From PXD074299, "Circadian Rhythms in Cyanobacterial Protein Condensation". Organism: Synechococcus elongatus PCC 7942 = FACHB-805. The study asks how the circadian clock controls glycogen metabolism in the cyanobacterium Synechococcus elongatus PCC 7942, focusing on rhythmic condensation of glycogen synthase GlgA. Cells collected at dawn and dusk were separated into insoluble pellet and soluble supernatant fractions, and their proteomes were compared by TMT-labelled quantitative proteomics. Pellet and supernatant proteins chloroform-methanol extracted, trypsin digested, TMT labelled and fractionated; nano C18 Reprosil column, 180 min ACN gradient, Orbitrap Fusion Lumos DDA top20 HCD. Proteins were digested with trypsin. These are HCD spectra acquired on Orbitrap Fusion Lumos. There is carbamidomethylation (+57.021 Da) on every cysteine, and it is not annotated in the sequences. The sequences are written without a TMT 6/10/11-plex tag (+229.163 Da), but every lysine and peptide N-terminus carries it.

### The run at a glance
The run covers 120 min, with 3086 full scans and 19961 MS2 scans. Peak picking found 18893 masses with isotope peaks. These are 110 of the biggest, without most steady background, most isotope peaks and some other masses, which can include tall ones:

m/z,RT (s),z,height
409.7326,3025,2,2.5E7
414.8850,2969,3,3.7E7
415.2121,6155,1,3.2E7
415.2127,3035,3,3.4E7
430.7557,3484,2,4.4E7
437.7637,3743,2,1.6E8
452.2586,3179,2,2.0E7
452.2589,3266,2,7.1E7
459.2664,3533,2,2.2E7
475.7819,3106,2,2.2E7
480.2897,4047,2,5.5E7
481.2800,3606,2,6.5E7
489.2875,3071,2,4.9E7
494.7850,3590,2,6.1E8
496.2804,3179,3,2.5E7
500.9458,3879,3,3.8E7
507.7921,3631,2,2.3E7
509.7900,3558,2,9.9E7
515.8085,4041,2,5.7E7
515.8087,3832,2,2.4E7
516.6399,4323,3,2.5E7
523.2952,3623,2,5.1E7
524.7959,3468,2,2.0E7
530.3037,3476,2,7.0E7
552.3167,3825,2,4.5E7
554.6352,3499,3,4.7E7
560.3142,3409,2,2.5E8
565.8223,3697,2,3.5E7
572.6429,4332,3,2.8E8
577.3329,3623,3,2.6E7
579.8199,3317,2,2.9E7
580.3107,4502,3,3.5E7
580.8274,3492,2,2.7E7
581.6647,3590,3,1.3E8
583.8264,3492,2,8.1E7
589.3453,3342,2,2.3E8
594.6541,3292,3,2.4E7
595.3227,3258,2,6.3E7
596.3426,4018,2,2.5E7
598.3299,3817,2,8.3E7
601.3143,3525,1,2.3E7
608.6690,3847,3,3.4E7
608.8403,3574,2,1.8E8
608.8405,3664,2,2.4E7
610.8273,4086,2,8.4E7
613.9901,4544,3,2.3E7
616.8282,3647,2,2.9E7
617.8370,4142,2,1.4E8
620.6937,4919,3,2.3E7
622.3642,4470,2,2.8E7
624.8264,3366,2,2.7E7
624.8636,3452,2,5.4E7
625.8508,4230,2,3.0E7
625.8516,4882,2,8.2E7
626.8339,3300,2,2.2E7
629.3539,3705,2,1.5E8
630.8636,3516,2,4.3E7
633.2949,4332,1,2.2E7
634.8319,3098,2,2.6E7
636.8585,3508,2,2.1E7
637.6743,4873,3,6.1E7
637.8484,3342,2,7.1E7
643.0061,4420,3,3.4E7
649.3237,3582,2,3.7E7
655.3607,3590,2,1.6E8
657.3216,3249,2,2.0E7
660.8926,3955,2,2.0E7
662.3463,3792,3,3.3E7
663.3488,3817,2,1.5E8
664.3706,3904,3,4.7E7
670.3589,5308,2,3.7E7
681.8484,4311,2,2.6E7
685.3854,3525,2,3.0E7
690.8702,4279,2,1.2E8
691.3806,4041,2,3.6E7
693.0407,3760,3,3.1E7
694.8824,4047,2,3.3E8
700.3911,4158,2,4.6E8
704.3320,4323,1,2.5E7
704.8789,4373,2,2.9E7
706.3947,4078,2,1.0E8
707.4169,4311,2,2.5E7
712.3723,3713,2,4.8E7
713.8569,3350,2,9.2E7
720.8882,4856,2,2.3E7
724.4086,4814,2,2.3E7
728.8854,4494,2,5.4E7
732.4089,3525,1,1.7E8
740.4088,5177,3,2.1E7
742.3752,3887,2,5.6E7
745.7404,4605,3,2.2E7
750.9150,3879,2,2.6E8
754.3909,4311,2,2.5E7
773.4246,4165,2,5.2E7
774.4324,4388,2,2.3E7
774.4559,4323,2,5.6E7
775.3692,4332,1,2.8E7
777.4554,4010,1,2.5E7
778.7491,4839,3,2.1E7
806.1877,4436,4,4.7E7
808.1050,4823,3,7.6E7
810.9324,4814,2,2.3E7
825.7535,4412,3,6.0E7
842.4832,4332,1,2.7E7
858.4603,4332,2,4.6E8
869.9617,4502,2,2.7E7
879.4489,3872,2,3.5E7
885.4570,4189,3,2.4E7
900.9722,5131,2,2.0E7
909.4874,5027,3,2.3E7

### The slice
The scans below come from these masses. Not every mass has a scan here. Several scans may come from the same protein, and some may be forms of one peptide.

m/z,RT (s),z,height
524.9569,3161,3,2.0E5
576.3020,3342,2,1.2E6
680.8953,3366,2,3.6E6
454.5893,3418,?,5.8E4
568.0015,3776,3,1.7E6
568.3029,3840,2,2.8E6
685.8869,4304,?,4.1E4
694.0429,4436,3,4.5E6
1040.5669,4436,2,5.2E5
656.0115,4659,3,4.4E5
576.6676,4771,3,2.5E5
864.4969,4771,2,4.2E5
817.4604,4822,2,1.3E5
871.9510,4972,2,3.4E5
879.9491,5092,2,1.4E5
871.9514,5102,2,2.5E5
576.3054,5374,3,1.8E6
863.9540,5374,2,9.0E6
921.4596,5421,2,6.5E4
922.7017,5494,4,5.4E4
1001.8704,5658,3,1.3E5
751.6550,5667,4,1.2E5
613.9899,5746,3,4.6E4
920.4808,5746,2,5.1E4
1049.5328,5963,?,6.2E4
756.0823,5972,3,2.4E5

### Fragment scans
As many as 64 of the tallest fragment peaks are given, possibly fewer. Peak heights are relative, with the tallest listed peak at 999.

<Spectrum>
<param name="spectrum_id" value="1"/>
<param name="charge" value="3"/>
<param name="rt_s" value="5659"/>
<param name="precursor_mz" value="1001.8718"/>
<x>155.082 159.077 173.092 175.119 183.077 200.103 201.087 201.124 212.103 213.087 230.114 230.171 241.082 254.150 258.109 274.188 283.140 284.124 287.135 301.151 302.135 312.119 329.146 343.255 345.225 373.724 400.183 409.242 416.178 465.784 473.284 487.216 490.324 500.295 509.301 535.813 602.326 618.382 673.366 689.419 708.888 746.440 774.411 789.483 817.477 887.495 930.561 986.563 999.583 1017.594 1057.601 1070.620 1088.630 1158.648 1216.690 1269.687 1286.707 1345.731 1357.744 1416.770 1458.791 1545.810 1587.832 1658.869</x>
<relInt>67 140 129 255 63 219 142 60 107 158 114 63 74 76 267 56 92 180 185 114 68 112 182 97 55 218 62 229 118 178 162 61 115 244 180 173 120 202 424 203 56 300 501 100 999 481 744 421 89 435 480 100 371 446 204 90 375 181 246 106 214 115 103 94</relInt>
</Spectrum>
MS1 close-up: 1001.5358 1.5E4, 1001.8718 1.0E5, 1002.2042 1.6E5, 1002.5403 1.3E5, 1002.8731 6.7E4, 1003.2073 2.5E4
Best match: LFQAGAISAQEAETAQTAVLTAEQAVR
Reliability: confident
Runners-up: none close
Source protein: Secretion protein HlyD (Synpcc7942_1870, Q31M19)
Peak assignments: {"int(TA-H2O)": 155.082, "int(SA)": 159.077, "int(TA)": 173.092, "y1": 175.119, "int(EA-H2O)": 183.077, "int(QA)": 200.103, "int(EA)": 201.087, "int(IS)": 201.124, "int(QT-H2O)": 212.103, "int(QT)": 230.114, "whole tag": 230.171, "int(QE)": 258.109, "y2": 274.188, "int(TAQ-H2O)": 283.140, "int(AET-H2O)": 284.124, "int(SAQ)": 287.135, "int(TAQ)": 301.151, "int(AET)": 302.135, "int(AQE)": 329.146, "b1": 343.255, "y3": 345.225, "int(AQEA)": 400.183, "int(SAQE)": 416.178, "y4": 473.284, "b2": 490.324, "y5": 602.326, "b3": 618.382, "y6": 673.366, "b4": 689.419, "b5": 746.440, "y7": 774.411, "a6": 789.483, "b6": 817.477, "y8": 887.495, "b7": 930.561, "y9": 986.563, "b8-H2O": 999.583, "b8": 1017.594, "y10": 1057.601, "b9-H2O": 1070.620, "b9": 1088.630, "y11": 1158.648, "b10": 1216.690, "y12-NH3": 1269.687, "y12": 1286.707, "b11": 1345.731, "y13": 1357.744, "b12": 1416.770, "y14": 1458.791, "b13": 1545.810, "y15": 1587.832, "y16": 1658.869}

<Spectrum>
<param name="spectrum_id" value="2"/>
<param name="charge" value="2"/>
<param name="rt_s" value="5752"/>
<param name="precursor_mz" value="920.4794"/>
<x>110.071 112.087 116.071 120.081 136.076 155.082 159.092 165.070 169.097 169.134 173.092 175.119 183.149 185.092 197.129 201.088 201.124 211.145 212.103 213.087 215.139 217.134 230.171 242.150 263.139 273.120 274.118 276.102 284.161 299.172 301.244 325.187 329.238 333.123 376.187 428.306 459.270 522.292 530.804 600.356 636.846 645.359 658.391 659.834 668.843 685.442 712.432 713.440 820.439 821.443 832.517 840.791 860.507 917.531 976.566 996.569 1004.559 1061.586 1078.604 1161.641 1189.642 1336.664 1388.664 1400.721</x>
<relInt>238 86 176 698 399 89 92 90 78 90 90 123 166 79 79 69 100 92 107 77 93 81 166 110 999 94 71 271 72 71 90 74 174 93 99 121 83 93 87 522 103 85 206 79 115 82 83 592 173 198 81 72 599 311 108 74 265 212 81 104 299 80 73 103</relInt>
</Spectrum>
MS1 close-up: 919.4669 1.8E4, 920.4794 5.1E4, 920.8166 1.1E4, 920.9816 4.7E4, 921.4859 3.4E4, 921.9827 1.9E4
Best match: VVGDLFGSGQM(+15.99)QLPF
Reliability: confident
Runners-up: none close
Source protein: Methionine synthase (Synpcc7942_1372, Q31NG7)
Peak assignments: {"imm. F": 120.081, "int(LP-CO)": 183.149, "int(LP)": 211.145, "whole tag": 230.171, "int(QL)": 242.150, "y2": 263.139, "int(SGQ)": 273.120, "int(QM(+15.99))": 276.102, "a1": 301.244, "b1": 329.238, "int(GQM(+15.99))": 333.123, "int(DLF)": 376.187, "b2": 428.306, "b4": 600.356, "a5": 685.442, "b5": 713.440, "a6": 832.517, "b6": 860.507, "b7": 917.531, "a8": 976.566, "b8": 1004.559, "b9": 1061.586, "a10": 1161.641, "b10": 1189.642, "b12-CH4SO": 1400.721}

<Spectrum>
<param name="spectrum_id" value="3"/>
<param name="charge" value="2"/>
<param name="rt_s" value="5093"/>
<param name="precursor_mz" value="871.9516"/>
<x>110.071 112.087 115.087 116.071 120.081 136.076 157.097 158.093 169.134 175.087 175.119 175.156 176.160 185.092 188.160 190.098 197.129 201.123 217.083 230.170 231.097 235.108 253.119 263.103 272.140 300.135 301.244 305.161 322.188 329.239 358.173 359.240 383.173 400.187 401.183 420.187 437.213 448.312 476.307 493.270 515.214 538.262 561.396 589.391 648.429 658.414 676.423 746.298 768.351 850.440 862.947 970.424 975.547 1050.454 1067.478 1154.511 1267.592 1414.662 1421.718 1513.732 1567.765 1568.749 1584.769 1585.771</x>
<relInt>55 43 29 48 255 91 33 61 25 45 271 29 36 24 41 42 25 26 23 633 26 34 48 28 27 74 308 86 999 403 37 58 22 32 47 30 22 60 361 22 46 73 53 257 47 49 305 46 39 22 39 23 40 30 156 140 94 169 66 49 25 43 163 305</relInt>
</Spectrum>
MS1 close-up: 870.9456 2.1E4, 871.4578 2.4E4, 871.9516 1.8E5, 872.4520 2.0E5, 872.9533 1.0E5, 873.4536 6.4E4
Best match: VFLSPW(+15.99)TETDFR
Reliability: likely
Runners-up: none close
Source protein: Cytochrome b6-f complex iron-sulfur subunit (petC, Q31NV7), if the peptide is right
Peak assignments: {"imm. R-NH3": 112.087, "imm. F": 120.081, "int(SP-CO)": 157.097, "y1-NH3": 158.093, "y1": 175.119, "int(SP)": 185.092, "int(LS)": 201.123, "int(TD)": 217.083, "whole tag": 230.170, "int(TE)": 231.097, "int(DF-CO)": 235.108, "int(DF)": 263.103, "int(PW(+15.99)-CO)": 272.140, "int(PW(+15.99))": 300.135, "a1": 301.244, "y2-NH3": 305.161, "y2": 322.188, "b1": 329.239, "int(PW(+15.99)T-H2O)": 383.173, "int(PW(+15.99)T)": 401.183, "y3-NH3": 420.187, "y3": 437.213, "a2": 448.312, "b2": 476.307, "y4": 538.262, "a3": 561.396, "b3": 589.391, "a4": 648.429, "b4-H2O": 658.414, "b4": 676.423, "int(PW(+15.99)TETD)": 746.298, "y6": 768.351, "prec-H2O^2": 862.947, "y7": 970.424, "b6": 975.547, "y8-NH3": 1050.454, "y8": 1067.478, "y9": 1154.511, "y10": 1267.592, "y11": 1414.662, "b10": 1421.718}

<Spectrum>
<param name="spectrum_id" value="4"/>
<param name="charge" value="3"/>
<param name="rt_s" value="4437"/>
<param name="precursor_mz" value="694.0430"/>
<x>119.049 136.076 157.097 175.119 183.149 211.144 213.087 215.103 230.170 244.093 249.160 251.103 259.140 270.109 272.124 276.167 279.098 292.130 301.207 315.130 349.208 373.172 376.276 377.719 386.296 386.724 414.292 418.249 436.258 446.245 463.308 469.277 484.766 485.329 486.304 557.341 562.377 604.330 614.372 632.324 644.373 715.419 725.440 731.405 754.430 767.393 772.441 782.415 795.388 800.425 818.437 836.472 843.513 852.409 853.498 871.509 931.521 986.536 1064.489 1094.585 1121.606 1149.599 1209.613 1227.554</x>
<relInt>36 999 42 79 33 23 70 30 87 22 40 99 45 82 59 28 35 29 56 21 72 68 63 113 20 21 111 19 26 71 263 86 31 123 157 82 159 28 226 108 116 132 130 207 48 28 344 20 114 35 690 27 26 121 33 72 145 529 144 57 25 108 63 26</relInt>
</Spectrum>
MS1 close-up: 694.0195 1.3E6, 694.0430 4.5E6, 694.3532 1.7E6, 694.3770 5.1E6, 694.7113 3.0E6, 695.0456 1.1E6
Best match: AIAETGVDYISSSAPITR
Reliability: confident
Runners-up: none close
Source protein: Probable nicotinate-nucleotide pyrophosphorylase [carboxylating] (Synpcc7942_0951, Q31PN8)
Peak assignments: {"imm. Y": 136.076, "int(GV)": 157.097, "y1": 175.119, "int(PI-CO)": 183.149, "int(PI)": 211.144, "int(VD)": 215.103, "whole tag": 230.170, "int(DY-CO)": 251.103, "y2-NH3": 259.140, "int(GVD)": 272.124, "y2": 276.167, "int(DY)": 279.098, "b1": 301.207, "int(TGVD)": 373.172, "a2": 386.296, "b2": 414.292, "y4-NH3": 469.277, "b3": 485.329, "y4": 486.304, "y5": 557.341, "b4": 614.372, "y6": 644.373, "b5": 715.419, "y7": 731.405, "b6-H2O": 754.430, "b6": 772.441, "y8-H2O": 800.425, "y8": 818.437, "a7": 843.513, "b7-H2O": 853.498, "b7": 871.509, "y9": 931.521, "b8": 986.536, "y10": 1094.585, "a9": 1121.606, "b9": 1149.599, "y11": 1209.613}
Likely interfering peptide: SEWYGPDYQYVSK (3+, m/z 694.02): y1 376.276, b2 446.245, y2 463.308, y3 562.377, b3 632.324, y4 725.440, b4 795.388, b5 852.409, b7 1064.489, b8 1227.554

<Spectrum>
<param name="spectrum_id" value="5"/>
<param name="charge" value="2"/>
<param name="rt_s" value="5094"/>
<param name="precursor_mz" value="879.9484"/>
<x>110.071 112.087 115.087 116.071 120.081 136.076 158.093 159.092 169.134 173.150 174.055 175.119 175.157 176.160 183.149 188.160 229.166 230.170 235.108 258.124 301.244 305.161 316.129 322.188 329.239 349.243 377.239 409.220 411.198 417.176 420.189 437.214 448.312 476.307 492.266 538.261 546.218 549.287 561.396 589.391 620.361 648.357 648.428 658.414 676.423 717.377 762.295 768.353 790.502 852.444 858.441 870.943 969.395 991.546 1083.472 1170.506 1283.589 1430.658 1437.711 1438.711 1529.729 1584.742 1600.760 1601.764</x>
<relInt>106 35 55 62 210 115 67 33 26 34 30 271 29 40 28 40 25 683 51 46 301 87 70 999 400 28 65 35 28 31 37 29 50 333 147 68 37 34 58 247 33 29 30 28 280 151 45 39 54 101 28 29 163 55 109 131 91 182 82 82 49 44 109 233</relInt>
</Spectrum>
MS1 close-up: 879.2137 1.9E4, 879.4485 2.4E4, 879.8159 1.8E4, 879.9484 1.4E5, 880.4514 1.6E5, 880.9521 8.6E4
Best match: VFLSPW(+31.99)TETDFR
Reliability: probable
Runners-up: none close
Source protein: Cytochrome b6-f complex iron-sulfur subunit (petC, Q31NV7)
Peak assignments: {"imm. R-NH3": 112.087, "imm. F": 120.081, "y1-NH3": 158.093, "imm. W": 159.092, "y1": 175.119, "whole tag": 230.170, "a1": 301.244, "y2-NH3": 305.161, "int(PW(+31.99))": 316.129, "y2": 322.188, "b1": 329.239, "int(PW(+31.99)T)": 417.176, "y3-NH3": 420.189, "y3": 437.214, "a2": 448.312, "b2": 476.307, "y4": 538.261, "int(PW(+31.99)TE)": 546.218, "a3": 561.396, "b3": 589.391, "a4": 648.428, "b4-H2O": 658.414, "b4": 676.423, "int(PW(+31.99)TETD)": 762.295, "y6": 768.353, "prec-H2O^2": 870.943, "y7-NH3": 969.395, "b6": 991.546, "y8": 1083.472, "y9": 1170.506, "y10": 1283.589, "y11": 1430.658, "b10": 1437.711, "b10 M+1": 1438.711}

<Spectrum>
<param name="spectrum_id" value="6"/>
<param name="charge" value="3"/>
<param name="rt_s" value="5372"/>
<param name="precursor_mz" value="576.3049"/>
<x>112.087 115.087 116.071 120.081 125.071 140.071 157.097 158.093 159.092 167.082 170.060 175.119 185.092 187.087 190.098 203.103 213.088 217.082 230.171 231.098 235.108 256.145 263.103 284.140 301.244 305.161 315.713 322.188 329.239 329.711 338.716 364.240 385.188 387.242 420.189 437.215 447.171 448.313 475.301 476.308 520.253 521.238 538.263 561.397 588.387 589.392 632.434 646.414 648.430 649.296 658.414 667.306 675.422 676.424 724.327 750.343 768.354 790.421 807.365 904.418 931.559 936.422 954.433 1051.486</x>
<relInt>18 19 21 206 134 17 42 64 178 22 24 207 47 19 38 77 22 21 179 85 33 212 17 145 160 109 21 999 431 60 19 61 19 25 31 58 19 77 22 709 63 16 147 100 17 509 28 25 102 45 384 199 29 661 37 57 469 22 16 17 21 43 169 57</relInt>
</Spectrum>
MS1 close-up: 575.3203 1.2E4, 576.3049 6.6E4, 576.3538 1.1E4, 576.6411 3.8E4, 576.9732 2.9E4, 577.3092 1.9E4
Compared with scan 5, this peptide measures about 31.99 Da lighter. The peaks in common include scan 5's b2, b3, b4, y1, y2, y3, y4 and y6. Moved by the same mass: that scan's y8 to 1051.486.
Best match: VFLSPWTETDFR
Reliability: confident
Runners-up: none close
Source protein: Cytochrome b6-f complex iron-sulfur subunit (petC, Q31NV7)
Peak assignments: {"imm. R-NH3": 112.087, "imm. F": 120.081, "int(SP-CO)": 157.097, "y1-NH3": 158.093, "imm. W": 159.092, "int(SP-H2O)": 167.082, "y1": 175.119, "int(SP)": 185.092, "int(TE-CO)": 203.103, "int(TE-H2O)": 213.088, "int(TD)": 217.082, "whole tag": 230.171, "int(TE)": 231.098, "int(DF-CO)": 235.108, "int(PW-CO)": 256.145, "int(DF)": 263.103, "int(PW)": 284.140, "a1": 301.244, "y2-NH3": 305.161, "y2": 322.188, "b1": 329.239, "int(PWT)": 385.188, "y3-NH3": 420.189, "y3": 437.215, "int(TETD)": 447.171, "a2": 448.313, "b2": 476.308, "y4-H2O": 520.253, "y4-NH3": 521.238, "y4": 538.263, "a3": 561.397, "b3": 589.392, "a4": 648.430, "y5-H2O": 649.296, "b4-H2O": 658.414, "y5": 667.306, "b4": 676.424, "y6-H2O": 750.343, "y6": 768.354, "y7-H2O": 936.422, "y7": 954.433, "y8": 1051.486}

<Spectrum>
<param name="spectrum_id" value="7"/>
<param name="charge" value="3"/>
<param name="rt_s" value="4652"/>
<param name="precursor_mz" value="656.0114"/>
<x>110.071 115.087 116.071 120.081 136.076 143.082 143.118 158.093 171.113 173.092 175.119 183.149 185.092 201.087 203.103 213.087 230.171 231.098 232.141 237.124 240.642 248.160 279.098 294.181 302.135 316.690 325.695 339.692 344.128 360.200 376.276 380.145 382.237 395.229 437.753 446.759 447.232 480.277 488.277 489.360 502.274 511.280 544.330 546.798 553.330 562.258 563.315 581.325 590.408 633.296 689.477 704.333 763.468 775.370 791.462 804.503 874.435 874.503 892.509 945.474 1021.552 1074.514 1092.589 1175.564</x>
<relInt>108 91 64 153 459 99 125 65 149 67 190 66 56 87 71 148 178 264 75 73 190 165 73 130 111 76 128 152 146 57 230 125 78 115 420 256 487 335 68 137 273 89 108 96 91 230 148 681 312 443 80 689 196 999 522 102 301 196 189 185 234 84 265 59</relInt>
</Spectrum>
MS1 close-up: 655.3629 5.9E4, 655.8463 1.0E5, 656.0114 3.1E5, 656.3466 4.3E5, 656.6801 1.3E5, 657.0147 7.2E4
Best match: no peptide assigned

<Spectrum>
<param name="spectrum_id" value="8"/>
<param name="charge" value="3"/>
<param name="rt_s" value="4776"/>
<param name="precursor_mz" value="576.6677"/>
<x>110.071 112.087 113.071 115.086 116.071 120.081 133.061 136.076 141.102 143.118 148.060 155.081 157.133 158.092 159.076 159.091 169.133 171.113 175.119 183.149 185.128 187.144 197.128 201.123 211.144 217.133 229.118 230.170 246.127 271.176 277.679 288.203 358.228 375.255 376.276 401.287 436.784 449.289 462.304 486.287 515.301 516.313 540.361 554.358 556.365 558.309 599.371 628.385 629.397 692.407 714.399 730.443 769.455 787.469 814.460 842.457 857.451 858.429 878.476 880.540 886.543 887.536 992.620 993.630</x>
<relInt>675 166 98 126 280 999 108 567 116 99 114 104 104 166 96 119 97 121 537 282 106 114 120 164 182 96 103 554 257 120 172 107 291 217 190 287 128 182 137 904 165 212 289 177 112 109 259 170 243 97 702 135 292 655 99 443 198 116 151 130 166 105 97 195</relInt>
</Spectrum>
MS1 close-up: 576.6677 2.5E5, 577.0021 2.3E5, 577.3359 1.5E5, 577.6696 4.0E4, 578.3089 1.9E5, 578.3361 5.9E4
Best match: QQLDQVGTLDLLR
Reliability: confident
Runners-up: none close
Source protein: DEAD/DEAH box helicase-like (Synpcc7942_1065, Q31PC4)
Peak assignments: {"imm. R-NH3": 112.087, "y1-NH3": 158.092, "y1": 175.119, "whole tag": 230.170, "y2-NH3": 271.176, "y2": 288.203, "b1": 358.228, "y3": 401.287, "b2": 486.287, "y4": 516.313, "b3": 599.371, "y5": 629.397, "b4": 714.399, "y6": 730.443, "y7-H2O": 769.455, "y7": 787.469, "a5": 814.460, "b5": 842.457, "y8": 886.543, "y8 M+1": 887.536}

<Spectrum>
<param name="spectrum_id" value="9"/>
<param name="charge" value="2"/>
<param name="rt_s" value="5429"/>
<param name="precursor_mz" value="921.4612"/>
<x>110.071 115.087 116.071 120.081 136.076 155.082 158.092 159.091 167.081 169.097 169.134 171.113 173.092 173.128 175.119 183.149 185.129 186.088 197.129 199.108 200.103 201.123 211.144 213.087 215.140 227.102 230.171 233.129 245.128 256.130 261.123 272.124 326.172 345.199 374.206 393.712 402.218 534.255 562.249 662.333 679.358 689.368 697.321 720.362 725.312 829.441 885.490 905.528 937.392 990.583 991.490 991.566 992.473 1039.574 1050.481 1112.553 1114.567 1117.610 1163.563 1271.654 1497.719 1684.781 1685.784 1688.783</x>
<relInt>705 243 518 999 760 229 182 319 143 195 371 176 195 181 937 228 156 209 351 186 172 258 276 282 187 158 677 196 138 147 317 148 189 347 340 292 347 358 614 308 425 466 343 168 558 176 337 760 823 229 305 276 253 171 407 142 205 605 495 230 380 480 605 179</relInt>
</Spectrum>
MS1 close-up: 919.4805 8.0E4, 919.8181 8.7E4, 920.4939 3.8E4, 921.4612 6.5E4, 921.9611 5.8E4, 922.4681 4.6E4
Best match: DGCYPDLLPYLMR
Reliability: confident
Runners-up: none close
Source protein: adenosine deaminase (Synpcc7942_2410, Q31KH9)
Peak assignments: {"imm. Y": 136.076, "y1-NH3": 158.092, "y1": 175.119, "whole tag": 230.171, "int(PDL)": 326.172, "b1": 345.199, "int(LPY)": 374.206, "b2": 402.218, "a3": 534.255, "b3": 562.249, "y5-NH3": 662.333, "y5": 679.358, "a4": 697.321, "b4": 725.312, "y7": 905.528, "b6": 937.392, "b7": 1050.481, "y9": 1117.610, "b8": 1163.563, "y12": 1497.719}

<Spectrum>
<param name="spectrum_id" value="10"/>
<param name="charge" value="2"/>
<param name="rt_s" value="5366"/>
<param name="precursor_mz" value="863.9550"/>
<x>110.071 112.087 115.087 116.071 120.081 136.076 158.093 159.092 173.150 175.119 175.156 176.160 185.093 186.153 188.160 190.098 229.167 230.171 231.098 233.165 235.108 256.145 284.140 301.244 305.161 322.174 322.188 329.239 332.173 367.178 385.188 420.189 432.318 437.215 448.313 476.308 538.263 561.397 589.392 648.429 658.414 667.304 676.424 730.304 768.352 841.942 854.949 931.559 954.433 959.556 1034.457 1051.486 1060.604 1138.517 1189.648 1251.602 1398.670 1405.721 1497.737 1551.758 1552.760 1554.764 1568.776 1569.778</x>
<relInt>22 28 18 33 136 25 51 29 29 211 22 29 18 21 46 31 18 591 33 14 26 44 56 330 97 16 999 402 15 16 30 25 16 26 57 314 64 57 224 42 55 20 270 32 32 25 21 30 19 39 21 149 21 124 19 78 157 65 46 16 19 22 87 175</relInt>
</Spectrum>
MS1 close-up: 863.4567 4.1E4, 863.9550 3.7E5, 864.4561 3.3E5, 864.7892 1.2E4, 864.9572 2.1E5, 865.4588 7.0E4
The same neutral mass as scan 6, in a different charge state and at about the same time. Recurring here: scan 6's y1, y2, y3, y4, y5, y6, y7 and y8.
Best match: VFLSPWTETDFR
Reliability: confident
Runners-up: none close
Source protein: Cytochrome b6-f complex iron-sulfur subunit (petC, Q31NV7)
Peak assignments: {"imm. R-NH3": 112.087, "imm. F": 120.081, "y1-NH3": 158.093, "imm. W": 159.092, "y1": 175.119, "int(SP)": 185.093, "whole tag": 230.171, "int(TE)": 231.098, "int(PW-CO)": 256.145, "int(PW)": 284.140, "a1": 301.244, "y2-NH3": 305.161, "y2": 322.188, "b1": 329.239, "int(PWT-H2O)": 367.178, "int(PWT)": 385.188, "y3-NH3": 420.189, "y3": 437.215, "a2": 448.313, "b2": 476.308, "y4": 538.263, "a3": 561.397, "b3": 589.392, "a4": 648.429, "b4-H2O": 658.414, "y5": 667.304, "b4": 676.424, "int(PWTETD)": 730.304, "y6": 768.352, "prec-H2O^2": 854.949, "a6": 931.559, "y7": 954.433, "b6": 959.556, "y8-NH3": 1034.457, "y8": 1051.486, "b7": 1060.604, "y9": 1138.517, "b8": 1189.648, "y10": 1251.602, "y11": 1398.670, "b10": 1405.721}

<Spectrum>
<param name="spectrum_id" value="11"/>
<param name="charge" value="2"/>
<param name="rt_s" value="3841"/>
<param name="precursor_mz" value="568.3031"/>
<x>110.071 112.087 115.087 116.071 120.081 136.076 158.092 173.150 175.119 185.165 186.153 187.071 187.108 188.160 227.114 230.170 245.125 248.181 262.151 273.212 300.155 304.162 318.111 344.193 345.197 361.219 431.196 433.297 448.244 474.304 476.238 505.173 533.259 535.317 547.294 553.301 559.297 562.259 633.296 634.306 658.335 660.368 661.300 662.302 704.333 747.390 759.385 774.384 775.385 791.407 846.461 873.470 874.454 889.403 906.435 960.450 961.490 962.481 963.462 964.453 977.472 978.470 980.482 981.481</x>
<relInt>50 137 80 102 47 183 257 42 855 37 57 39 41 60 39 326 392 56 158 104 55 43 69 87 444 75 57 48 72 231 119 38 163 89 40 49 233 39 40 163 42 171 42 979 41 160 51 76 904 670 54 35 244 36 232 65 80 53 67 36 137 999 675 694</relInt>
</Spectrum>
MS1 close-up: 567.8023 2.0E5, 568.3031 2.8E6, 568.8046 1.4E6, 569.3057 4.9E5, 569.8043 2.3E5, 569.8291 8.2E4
Best match: DMGELVSR
Reliability: confident
Runners-up: none close
Source protein: Methionine synthase (Synpcc7942_1372, Q31NG7)
Peak assignments: {"imm. R-NH3": 112.087, "y1-NH3": 158.092, "y1": 175.119, "int(GE)": 187.071, "int(VS)": 187.108, "whole tag": 230.170, "y2-NH3": 245.125, "y2": 262.151, "int(GEL)": 300.155, "int(MGE)": 318.111, "y3-NH3": 344.193, "b1": 345.197, "y3": 361.219, "int(MGEL)": 431.196, "a2": 448.244, "y4": 474.304, "b2": 476.238, "b3": 533.259, "prec-H2O^2": 559.297, "a4": 634.306, "y6": 660.368, "b4": 662.302, "a5": 747.390, "y7-NH3": 774.384, "b5": 775.385, "y7": 791.407, "a6": 846.461, "b6": 874.454, "b7": 961.490, "b7 M+1": 962.481}

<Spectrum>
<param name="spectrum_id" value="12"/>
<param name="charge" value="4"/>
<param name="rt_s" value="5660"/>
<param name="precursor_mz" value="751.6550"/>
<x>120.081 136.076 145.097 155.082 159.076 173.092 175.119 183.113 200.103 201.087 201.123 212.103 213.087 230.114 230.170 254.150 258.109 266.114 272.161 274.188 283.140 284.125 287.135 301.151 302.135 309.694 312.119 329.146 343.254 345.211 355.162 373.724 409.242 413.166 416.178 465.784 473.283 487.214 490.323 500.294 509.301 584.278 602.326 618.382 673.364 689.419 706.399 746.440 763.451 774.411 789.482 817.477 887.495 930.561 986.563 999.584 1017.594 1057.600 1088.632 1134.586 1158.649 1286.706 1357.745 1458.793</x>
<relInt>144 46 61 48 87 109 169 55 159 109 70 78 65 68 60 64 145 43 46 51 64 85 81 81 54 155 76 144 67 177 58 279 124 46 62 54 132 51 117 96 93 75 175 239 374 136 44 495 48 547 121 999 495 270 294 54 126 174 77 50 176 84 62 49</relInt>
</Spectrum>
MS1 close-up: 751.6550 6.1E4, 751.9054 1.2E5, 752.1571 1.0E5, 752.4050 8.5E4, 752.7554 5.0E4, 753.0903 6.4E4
Same neutral mass as scan 1, in a different charge state and at about the same time. Shared peaks include scan 1's y7, y8, y9, y10, y11, y12, y13 and y14.
Best match: LFQAGAISAQEAETAQTAVLTAEQAVR
Reliability: confident
Runners-up: none close
Source protein: Secretion protein HlyD (Synpcc7942_1870, Q31M19)
Peak assignments: {"imm. F": 120.081, "int(TA-CO)": 145.097, "int(TA-H2O)": 155.082, "int(SA)": 159.076, "int(TA)": 173.092, "y1": 175.119, "int(IS-H2O)": 183.113, "int(QA)": 200.103, "int(EA)": 201.087, "int(IS)": 201.123, "int(QT-H2O)": 212.103, "int(QT)": 230.114, "whole tag": 230.170, "int(AIS-H2O)": 254.150, "int(QE)": 258.109, "int(AIS)": 272.161, "y2": 274.188, "int(TAQ-H2O)": 283.140, "int(AET-H2O)": 284.125, "int(SAQ)": 287.135, "int(TAQ)": 301.151, "int(AET)": 302.135, "int(AQE)": 329.146, "b1": 343.254, "int(SAQE)": 416.178, "y4": 473.283, "b2": 490.323, "y5": 602.326, "b3": 618.382, "y6": 673.364, "b4": 689.419, "b5": 746.440, "y7": 774.411, "a6": 789.482, "b6": 817.477, "y8": 887.495, "b7": 930.561, "y9": 986.563, "b8-H2O": 999.584, "b8": 1017.594, "y10": 1057.600, "b9": 1088.632, "y11": 1158.649, "y12": 1286.706, "y13": 1357.745, "y14": 1458.793}

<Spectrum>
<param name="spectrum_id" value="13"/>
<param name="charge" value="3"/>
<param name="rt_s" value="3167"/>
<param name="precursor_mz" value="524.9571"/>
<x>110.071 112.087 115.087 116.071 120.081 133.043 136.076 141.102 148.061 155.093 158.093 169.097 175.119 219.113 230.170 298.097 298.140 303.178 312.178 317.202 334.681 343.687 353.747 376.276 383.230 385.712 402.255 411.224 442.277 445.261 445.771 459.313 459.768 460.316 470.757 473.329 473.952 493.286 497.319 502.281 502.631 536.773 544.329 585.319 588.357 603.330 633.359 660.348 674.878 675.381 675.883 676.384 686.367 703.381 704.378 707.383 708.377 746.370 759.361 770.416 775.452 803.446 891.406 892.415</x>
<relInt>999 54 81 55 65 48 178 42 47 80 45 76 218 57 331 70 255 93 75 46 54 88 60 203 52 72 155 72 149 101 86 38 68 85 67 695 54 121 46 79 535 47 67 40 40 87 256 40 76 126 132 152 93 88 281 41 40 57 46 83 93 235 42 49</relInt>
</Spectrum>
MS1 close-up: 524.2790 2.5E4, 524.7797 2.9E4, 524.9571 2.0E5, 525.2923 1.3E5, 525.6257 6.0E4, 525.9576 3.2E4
Best match: SGQTTVHCPK
Reliability: confident
Runners-up: none close
Source protein: Ornithine carbamoyltransferase (argF, Q935Y4)
Peak assignments: {"imm. H": 110.071, "imm. C(cam)": 133.043, "whole tag": 230.170, "int(HC)": 298.097, "b1": 317.202, "y1": 376.276, "y4^2": 385.712, "b7^2": 470.757, "y2": 473.329, "b3": 502.281, "b4-H2O": 585.319, "b4": 603.330, "y3": 633.359, "a5": 676.384, "b5-H2O": 686.367, "b5": 704.378, "y4": 770.416, "a6": 775.452, "b6": 803.446}

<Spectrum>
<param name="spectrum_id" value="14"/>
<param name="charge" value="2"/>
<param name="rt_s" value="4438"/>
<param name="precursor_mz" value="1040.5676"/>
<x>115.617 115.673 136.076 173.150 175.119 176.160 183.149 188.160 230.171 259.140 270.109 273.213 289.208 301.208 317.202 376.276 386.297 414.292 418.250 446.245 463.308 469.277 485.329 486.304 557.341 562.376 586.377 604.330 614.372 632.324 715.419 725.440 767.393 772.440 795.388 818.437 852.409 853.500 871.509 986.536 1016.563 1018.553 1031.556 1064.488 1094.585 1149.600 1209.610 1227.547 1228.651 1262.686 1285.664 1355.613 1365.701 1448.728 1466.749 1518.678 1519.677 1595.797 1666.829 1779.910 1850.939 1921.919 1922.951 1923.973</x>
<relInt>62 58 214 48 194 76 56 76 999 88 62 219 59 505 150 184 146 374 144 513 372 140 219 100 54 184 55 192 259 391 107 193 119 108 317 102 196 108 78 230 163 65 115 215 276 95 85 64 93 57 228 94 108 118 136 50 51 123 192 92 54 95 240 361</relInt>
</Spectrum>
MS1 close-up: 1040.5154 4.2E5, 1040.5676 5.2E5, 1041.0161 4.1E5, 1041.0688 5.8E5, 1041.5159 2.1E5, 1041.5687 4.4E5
The same neutral mass as scan 4, at another charge and at about the same time. Recurring here: that scan's b8, b9, y1, y4, y5, y8, y10 and y11.
Best match: AIAETGVDYISSSAPITR
Reliability: probable
Runners-up: none close
Source protein: Probable nicotinate-nucleotide pyrophosphorylase [carboxylating] (Synpcc7942_0951, Q31PN8)
Peak assignments: {"imm. Y": 136.076, "y1": 175.119, "whole tag": 230.171, "y2-NH3": 259.140, "a1": 273.213, "b1": 301.208, "a2": 386.297, "b2": 414.292, "y4-NH3": 469.277, "b3": 485.329, "y4": 486.304, "y5": 557.341, "a4": 586.377, "b4": 614.372, "b5": 715.419, "b6": 772.440, "y8": 818.437, "b7-H2O": 853.500, "b7": 871.509, "b8": 986.536, "prec-H2O^2": 1031.556, "y10": 1094.585, "b9": 1149.600, "y11": 1209.610, "b10": 1262.686, "y13": 1365.701, "y14-H2O": 1448.728, "y14": 1466.749, "y15": 1595.797, "y16": 1666.829, "y17": 1779.910}

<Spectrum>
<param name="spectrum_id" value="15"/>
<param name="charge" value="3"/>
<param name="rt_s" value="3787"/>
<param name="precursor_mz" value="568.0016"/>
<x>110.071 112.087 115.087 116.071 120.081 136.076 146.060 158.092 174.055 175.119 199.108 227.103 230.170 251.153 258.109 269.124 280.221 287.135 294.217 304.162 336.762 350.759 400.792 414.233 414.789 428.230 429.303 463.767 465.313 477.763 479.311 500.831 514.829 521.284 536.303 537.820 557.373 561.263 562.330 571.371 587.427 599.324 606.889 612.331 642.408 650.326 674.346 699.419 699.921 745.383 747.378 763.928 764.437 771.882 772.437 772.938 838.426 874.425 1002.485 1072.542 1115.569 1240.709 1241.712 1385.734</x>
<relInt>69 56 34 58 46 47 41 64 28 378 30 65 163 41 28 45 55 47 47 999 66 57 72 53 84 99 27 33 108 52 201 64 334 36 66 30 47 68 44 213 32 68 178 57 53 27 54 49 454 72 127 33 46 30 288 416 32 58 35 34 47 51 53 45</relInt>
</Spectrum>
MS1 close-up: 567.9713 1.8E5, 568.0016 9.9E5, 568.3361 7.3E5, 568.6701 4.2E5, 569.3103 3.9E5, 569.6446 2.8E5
Best match: KLQEAIAADER
Reliability: confident
Runners-up: none close
Source protein: DUF3318 domain-containing protein (Synpcc7942_0710, Q31QC7)
Peak assignments: {"imm. R-NH3": 112.087, "y1-NH3": 158.092, "y1": 175.119, "whole tag": 230.170, "int(QE)": 258.109, "y2-NH3": 287.135, "b1^2": 294.217, "y2": 304.162, "b2^2": 350.759, "b3^2": 414.789, "b4^2": 479.311, "b5^2": 514.829, "y5": 561.263, "prec-NH3^3": 562.330, "b6^2": 571.371, "b1": 587.427, "b7^2": 606.889, "b8^2": 642.408, "y6": 674.346, "b9^2": 699.921, "y7": 745.383, "b10^2": 764.437, "y8": 874.425, "y9": 1002.485, "y10": 1115.569}

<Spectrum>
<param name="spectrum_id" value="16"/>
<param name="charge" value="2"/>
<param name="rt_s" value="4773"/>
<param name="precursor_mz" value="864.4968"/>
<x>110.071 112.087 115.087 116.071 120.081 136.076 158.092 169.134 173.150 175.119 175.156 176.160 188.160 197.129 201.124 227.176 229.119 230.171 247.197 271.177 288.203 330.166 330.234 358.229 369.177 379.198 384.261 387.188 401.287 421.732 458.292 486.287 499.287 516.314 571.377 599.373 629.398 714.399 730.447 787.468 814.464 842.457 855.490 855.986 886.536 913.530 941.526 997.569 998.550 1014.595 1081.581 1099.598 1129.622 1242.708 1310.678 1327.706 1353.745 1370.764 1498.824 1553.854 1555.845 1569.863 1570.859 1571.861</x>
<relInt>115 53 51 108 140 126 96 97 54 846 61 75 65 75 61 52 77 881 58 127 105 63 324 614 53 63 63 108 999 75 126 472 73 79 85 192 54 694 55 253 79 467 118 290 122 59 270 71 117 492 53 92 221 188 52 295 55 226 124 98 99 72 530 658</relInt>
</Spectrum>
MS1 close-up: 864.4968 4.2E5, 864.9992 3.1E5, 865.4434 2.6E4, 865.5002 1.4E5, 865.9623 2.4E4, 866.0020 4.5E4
Same neutral mass as scan 8, at another charge and at about the same time. Shared peaks include that scan's y1, y2, y3, y4, y5, y6, y7 and y8.
Best match: QQLDQVGTLDLLR
Reliability: confident
Runners-up: none close
Source protein: DEAD/DEAH box helicase-like (Synpcc7942_1065, Q31PC4)
Peak assignments: {"imm. R-NH3": 112.087, "y1-NH3": 158.092, "y1": 175.119, "int(LD-CO)": 201.124, "int(LL)": 227.176, "int(LD)": 229.119, "whole tag": 230.171, "y2-NH3": 271.177, "y2": 288.203, "int(TLD)": 330.166, "a1": 330.234, "b1": 358.229, "y3-NH3": 384.261, "int(GTLD)": 387.188, "y3": 401.287, "a2": 458.292, "b2": 486.287, "y4-NH3": 499.287, "y4": 516.314, "a3": 571.377, "b3": 599.373, "y5": 629.398, "b4": 714.399, "y6": 730.447, "y7": 787.468, "a5": 814.464, "b5": 842.457, "prec-H2O^2": 855.490, "prec-NH3^2": 855.986, "y8": 886.536, "a6": 913.530, "b6": 941.526, "y9-NH3": 997.569, "b7": 998.550, "y9": 1014.595, "b8-H2O": 1081.581, "b8": 1099.598, "y10": 1129.622, "y11": 1242.708, "b10-NH3": 1310.678, "b10": 1327.706, "y12-NH3": 1353.745, "y12": 1370.764}

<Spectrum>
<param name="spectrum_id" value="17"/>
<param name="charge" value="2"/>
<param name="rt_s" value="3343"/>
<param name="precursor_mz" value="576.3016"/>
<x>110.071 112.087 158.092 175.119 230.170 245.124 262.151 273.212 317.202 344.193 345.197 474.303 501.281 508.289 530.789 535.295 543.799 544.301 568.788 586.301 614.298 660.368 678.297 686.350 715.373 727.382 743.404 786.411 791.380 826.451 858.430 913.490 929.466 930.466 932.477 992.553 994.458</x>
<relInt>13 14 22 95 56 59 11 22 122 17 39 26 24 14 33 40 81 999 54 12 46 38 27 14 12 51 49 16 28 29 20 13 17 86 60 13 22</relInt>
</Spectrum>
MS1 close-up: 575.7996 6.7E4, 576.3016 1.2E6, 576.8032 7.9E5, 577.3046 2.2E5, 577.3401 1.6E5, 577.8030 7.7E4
Relative to scan 11, this peptide measures about 16.00 Da heavier. The peaks in common include scan 11's b1, y1, y2, y4 and y6. Moved by the same mass: that scan's b4 to 678.297, b5 to 791.380.
Best match: DM(+15.99)GELVSR
Reliability: confident
Runners-up: none close
Source protein: Methionine synthase (Synpcc7942_1372, Q31NG7)
Peak assignments: {"imm. R-NH3": 112.087, "y1-NH3": 158.092, "y1": 175.119, "whole tag": 230.170, "y2-NH3": 245.124, "y2": 262.151, "a1": 317.202, "y3-NH3": 344.193, "b1": 345.197, "y4": 474.303, "prec-CH4SO^2": 544.301, "b4-CH4SO": 614.298, "y6": 660.368, "b4": 678.297, "b5-CH4SO": 727.382, "y7-CH4SO": 743.404, "b5": 791.380, "b6-CH4SO": 826.451, "b7-CH4SO": 913.490}

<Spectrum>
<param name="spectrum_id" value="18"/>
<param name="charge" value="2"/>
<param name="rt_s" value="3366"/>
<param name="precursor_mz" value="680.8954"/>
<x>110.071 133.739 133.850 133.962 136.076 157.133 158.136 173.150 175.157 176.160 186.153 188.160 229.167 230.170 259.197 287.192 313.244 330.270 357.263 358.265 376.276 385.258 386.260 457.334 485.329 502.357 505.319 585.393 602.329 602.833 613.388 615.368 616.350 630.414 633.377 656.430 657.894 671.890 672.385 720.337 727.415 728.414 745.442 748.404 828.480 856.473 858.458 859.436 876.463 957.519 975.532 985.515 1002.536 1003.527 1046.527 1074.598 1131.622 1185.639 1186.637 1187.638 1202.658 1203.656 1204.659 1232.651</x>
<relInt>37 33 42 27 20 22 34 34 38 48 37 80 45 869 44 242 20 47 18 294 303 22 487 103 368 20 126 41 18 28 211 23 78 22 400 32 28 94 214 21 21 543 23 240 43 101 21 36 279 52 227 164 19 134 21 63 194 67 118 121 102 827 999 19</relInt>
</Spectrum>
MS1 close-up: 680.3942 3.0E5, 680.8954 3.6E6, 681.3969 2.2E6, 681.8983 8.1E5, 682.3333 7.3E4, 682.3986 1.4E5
Best match: GVVQDQEK
Reliability: confident
Runners-up: none close
Source protein: DEAD/DEAH box helicase-like (Synpcc7942_1065, Q31PC4)
Peak assignments: {"whole tag": 230.170, "a1": 259.197, "b1": 287.192, "a2": 358.265, "y1": 376.276, "b2": 386.260, "a3": 457.334, "b3": 485.329, "y2": 505.319, "a4": 585.393, "b4": 613.388, "y3-H2O": 615.368, "y3-NH3": 616.350, "y3": 633.377, "prec-H2O^2": 671.890, "prec-NH3^2": 672.385, "b5": 728.414, "y4": 748.404, "a6": 828.480, "b6": 856.473, "y5-H2O": 858.458, "y5-NH3": 859.436, "y5": 876.463, "y6-H2O": 957.519, "y6": 975.532, "b7": 985.515, "y7": 1074.598}

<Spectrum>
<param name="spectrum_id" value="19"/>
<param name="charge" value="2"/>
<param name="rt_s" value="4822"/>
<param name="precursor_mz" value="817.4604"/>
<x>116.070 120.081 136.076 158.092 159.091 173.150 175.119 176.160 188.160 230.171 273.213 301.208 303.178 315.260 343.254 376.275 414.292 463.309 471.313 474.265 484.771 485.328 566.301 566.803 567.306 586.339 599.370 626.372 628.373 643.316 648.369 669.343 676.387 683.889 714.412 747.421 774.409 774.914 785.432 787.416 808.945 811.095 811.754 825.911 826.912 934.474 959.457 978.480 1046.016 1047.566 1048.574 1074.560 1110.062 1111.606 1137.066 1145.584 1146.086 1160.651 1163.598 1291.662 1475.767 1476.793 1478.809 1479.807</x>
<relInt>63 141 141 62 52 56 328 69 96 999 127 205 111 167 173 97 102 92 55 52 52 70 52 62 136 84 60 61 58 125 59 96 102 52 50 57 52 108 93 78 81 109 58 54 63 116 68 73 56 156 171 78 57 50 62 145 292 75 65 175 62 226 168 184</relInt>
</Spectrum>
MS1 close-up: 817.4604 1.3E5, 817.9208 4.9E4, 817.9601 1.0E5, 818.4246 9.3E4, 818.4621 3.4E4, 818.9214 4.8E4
Best match: IQDNSFLIIGER
Reliability: confident
Runners-up: none close
Source protein: Methionine synthase (Synpcc7942_1372, Q31NG7)
Peak assignments: {"imm. F": 120.081, "y1-NH3": 158.092, "y1": 175.119, "whole tag": 230.171, "a1": 315.260, "b1": 343.254, "b2": 471.313, "y4": 474.265, "b3": 586.339, "b5": 787.416, "prec-NH3^2": 808.945, "b6": 934.474, "b7": 1047.566, "y9": 1048.574, "y10-H2O": 1145.584, "b8": 1160.651, "y10": 1163.598, "y11": 1291.662}

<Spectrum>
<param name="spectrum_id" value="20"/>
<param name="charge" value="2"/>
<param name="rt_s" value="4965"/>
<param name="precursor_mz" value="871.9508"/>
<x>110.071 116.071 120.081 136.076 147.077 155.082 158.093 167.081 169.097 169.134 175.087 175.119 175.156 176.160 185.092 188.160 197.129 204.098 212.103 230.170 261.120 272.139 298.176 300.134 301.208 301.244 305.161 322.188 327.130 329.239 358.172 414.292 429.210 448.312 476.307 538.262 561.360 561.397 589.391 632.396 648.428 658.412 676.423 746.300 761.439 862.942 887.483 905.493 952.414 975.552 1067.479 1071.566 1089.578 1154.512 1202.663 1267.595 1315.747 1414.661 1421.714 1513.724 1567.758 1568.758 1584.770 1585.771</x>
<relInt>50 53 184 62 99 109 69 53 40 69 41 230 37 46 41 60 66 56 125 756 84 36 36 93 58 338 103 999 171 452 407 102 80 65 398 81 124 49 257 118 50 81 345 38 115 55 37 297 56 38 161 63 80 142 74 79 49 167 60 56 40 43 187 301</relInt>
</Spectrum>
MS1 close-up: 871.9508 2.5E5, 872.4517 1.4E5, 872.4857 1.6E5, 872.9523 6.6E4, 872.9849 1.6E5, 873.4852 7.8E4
Compared with scan 10, the neutral mass is about 15.99 Da heavier. Shared peaks include scan 10's b1, b2, b3, b4, y1, y2 and y4. Shifted by that mass: scan 10's b6 to 975.552, b10 to 1421.714, y8 to 1067.479, y9 to 1154.512, y10 to 1267.595.
Best match: VFLSPW(+15.99)TETDFR
Reliability: likely
Runners-up: VFLSP(+15.99)WTETDFR (unlikely)
The site of the modification is ambiguous.
Source protein: Cytochrome b6-f complex iron-sulfur subunit (petC, Q31NV7), if the peptide is right
Peak assignments for the first candidate: {"imm. F": 120.081, "y1-NH3": 158.093, "int(SP-H2O)": 167.081, "y1": 175.119, "int(SP)": 185.092, "whole tag": 230.170, "int(PW(+15.99)-CO)": 272.139, "int(LSP)": 298.176, "int(PW(+15.99))": 300.134, "a1": 301.244, "y2-NH3": 305.161, "y2": 322.188, "b1": 329.239, "a2": 448.312, "b2": 476.307, "y4": 538.262, "a3": 561.397, "b3": 589.391, "a4": 648.428, "b4-H2O": 658.412, "b4": 676.423, "int(PW(+15.99)TETD)": 746.300, "prec-H2O^2": 862.942, "y7-H2O": 952.414, "b6": 975.552, "y8": 1067.479, "y9": 1154.512, "y10": 1267.595, "y11": 1414.661, "b10": 1421.714}

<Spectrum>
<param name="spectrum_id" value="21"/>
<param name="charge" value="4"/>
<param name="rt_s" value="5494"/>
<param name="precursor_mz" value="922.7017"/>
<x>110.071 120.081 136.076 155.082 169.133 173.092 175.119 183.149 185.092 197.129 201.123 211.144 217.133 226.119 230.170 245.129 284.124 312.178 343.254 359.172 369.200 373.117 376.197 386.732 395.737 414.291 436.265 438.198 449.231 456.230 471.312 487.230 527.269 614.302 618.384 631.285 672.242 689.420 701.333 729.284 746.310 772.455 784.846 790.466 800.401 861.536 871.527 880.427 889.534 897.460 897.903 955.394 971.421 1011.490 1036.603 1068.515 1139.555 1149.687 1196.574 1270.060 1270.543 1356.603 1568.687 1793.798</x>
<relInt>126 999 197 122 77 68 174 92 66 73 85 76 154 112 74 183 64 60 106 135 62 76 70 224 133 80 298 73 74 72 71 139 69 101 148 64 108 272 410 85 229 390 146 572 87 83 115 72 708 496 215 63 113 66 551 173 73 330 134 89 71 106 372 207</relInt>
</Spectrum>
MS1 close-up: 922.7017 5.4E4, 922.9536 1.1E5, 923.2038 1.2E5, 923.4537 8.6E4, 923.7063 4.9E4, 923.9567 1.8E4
Best match: LAGFATVFLPFNQGSDPGAPDCGAGNPVSSASGHR
Reliability: confident
Runners-up: none close
Source protein: DEAD/DEAH box helicase-like (Synpcc7942_1065, Q31PC4)
Peak assignments: {"imm. H": 110.071, "imm. F": 120.081, "int(PG)": 155.082, "int(PV-CO)": 169.133, "int(AT)": 173.092, "y1": 175.119, "int(LP-CO)": 183.149, "int(PV)": 197.129, "int(TV)": 201.123, "int(LP)": 211.144, "int(PF-CO)": 217.133, "int(PGA)": 226.119, "whole tag": 230.170, "int(PF)": 245.129, "int(APD)": 284.124, "y2": 312.178, "b1": 343.254, "int(PFN)": 359.172, "y3": 369.200, "int(PDC)": 373.117, "b2": 414.291, "int(PGAPD)": 438.198, "y9^2": 449.231, "y4": 456.230, "b3": 471.312, "int(PFNQ)": 487.230, "y5": 527.269, "y6": 614.302, "b4": 618.384, "int(PFNQGS)": 631.285, "b5": 689.420, "y7": 701.333, "b6-H2O": 772.455, "y16^2": 784.846, "b6": 790.466, "y8": 800.401, "a7": 861.536, "b7-H2O": 871.527, "y9-NH3": 880.427, "b7": 889.534, "y9": 897.460, "y10": 1011.490, "b8": 1036.603, "y11": 1068.515, "y12": 1139.555, "b9": 1149.687, "y13": 1196.574, "y26^2": 1270.060, "y26^2 M+1": 1270.543, "y14": 1356.603, "y16": 1568.687, "y19": 1793.798}

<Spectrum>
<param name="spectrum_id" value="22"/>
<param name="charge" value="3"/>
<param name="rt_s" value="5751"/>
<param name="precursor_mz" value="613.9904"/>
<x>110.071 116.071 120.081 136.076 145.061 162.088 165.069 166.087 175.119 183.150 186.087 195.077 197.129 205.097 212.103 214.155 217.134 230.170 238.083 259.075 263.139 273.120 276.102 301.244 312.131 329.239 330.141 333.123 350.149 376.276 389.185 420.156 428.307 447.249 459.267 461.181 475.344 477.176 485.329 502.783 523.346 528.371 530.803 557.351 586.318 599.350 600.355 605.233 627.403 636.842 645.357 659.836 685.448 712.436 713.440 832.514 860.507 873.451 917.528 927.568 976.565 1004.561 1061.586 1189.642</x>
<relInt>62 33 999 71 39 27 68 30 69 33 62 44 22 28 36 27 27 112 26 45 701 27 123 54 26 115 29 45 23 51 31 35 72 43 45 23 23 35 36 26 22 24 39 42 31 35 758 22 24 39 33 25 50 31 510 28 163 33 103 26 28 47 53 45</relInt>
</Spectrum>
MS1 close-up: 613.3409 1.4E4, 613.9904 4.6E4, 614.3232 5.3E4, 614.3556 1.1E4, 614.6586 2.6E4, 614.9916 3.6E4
The same neutral mass as scan 2, in a different charge state and at about the same time. Shared peaks include that scan's b4, b5, b6, b7, b8, b9, b10 and y2.
Best match: VVGDLFGSGQM(+15.99)QLPF
Reliability: confident
Runners-up: none close
Source protein: Methionine synthase (Synpcc7942_1372, Q31NG7)
Peak assignments: {"imm. F": 120.081, "int(GS)": 145.061, "y1": 166.087, "int(GQ)": 186.087, "int(FG)": 205.097, "whole tag": 230.170, "y2": 263.139, "int(SGQ)": 273.120, "int(QM(+15.99))": 276.102, "a1": 301.244, "b1": 329.239, "int(GSGQ)": 330.141, "int(GQM(+15.99))": 333.123, "int(M(+15.99)QL)": 389.185, "int(SGQM(+15.99))": 420.156, "b2": 428.307, "int(GQM(+15.99)Q)": 461.181, "b3": 485.329, "b4": 600.355, "a5": 685.448, "b5": 713.440, "a6": 832.514, "b6": 860.507, "b7": 917.528, "a8": 976.565, "b8": 1004.561, "b9": 1061.586, "b10": 1189.642}

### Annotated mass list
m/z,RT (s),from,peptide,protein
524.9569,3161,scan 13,SGQTTVHCPK,argF
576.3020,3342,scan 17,DM(+15.99)GELVSR,Methionine synthase (Q31NG7)
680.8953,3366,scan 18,GVVQDQEK,DEAD/DEAH box helicase-like (Q31PC4)
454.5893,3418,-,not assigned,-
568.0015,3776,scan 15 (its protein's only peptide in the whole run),KLQEAIAADER,DUF3318 domain-containing protein (Q31QC7) (rests on one peptide)
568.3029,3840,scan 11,DMGELVSR,Methionine synthase (Q31NG7)
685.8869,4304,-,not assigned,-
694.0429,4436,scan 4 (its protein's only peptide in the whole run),AIAETGVDYISSSAPITR,Probable nicotinate-nucleotide pyrophosphorylase [carboxylating] (Q31PN8) (rests on one peptide)
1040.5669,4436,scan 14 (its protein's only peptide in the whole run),AIAETGVDYISSSAPITR,Probable nicotinate-nucleotide pyrophosphorylase [carboxylating] (Q31PN8) (rests on one peptide)
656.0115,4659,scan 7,not assigned,-
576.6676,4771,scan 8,QQLDQVGTLDLLR,DEAD/DEAH box helicase-like (Q31PC4)
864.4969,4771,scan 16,QQLDQVGTLDLLR,DEAD/DEAH box helicase-like (Q31PC4)
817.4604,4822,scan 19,IQDNSFLIIGER,Methionine synthase (Q31NG7)
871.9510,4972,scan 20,VFLSPW(+15.99)TETDFR (uncertain),"petC, if the peptide is right"
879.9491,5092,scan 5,VFLSPW(+31.99)TETDFR,petC
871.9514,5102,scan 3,VFLSPW(+15.99)TETDFR (uncertain),"petC, if the peptide is right"
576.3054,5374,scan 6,VFLSPWTETDFR,petC
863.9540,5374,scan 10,VFLSPWTETDFR,petC
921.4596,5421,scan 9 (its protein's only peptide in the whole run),DGCYPDLLPYLMR,adenosine deaminase (Q31KH9) (rests on one peptide)
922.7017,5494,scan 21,LAGFATVFLPFNQGSDPGAPDCGAGNPVSSASGHR,DEAD/DEAH box helicase-like (Q31PC4)
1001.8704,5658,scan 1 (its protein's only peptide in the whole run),LFQAGAISAQEAETAQTAVLTAEQAVR,Secretion protein HlyD (Q31M19) (rests on one peptide)
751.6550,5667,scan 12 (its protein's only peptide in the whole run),LFQAGAISAQEAETAQTAVLTAEQAVR,Secretion protein HlyD (Q31M19) (rests on one peptide)
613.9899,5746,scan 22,VVGDLFGSGQM(+15.99)QLPF,Methionine synthase (Q31NG7)
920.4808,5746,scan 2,VVGDLFGSGQM(+15.99)QLPF,Methionine synthase (Q31NG7)
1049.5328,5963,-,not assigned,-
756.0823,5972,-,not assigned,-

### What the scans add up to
- Scans 2, 11, 17, 19 and 22: 3 peptides of Methionine synthase (Synpcc7942_1372, Q31NG7). These scans cover residues 347-358, 408-415 and 696-710 of its 1190 residues.
- Scans 8, 16, 18 and 21: 3 peptides of DEAD/DEAH box helicase-like (Synpcc7942_1065, Q31PC4). These scans cover residues 76-88, 211-245 and 922-929 of its 1039 residues.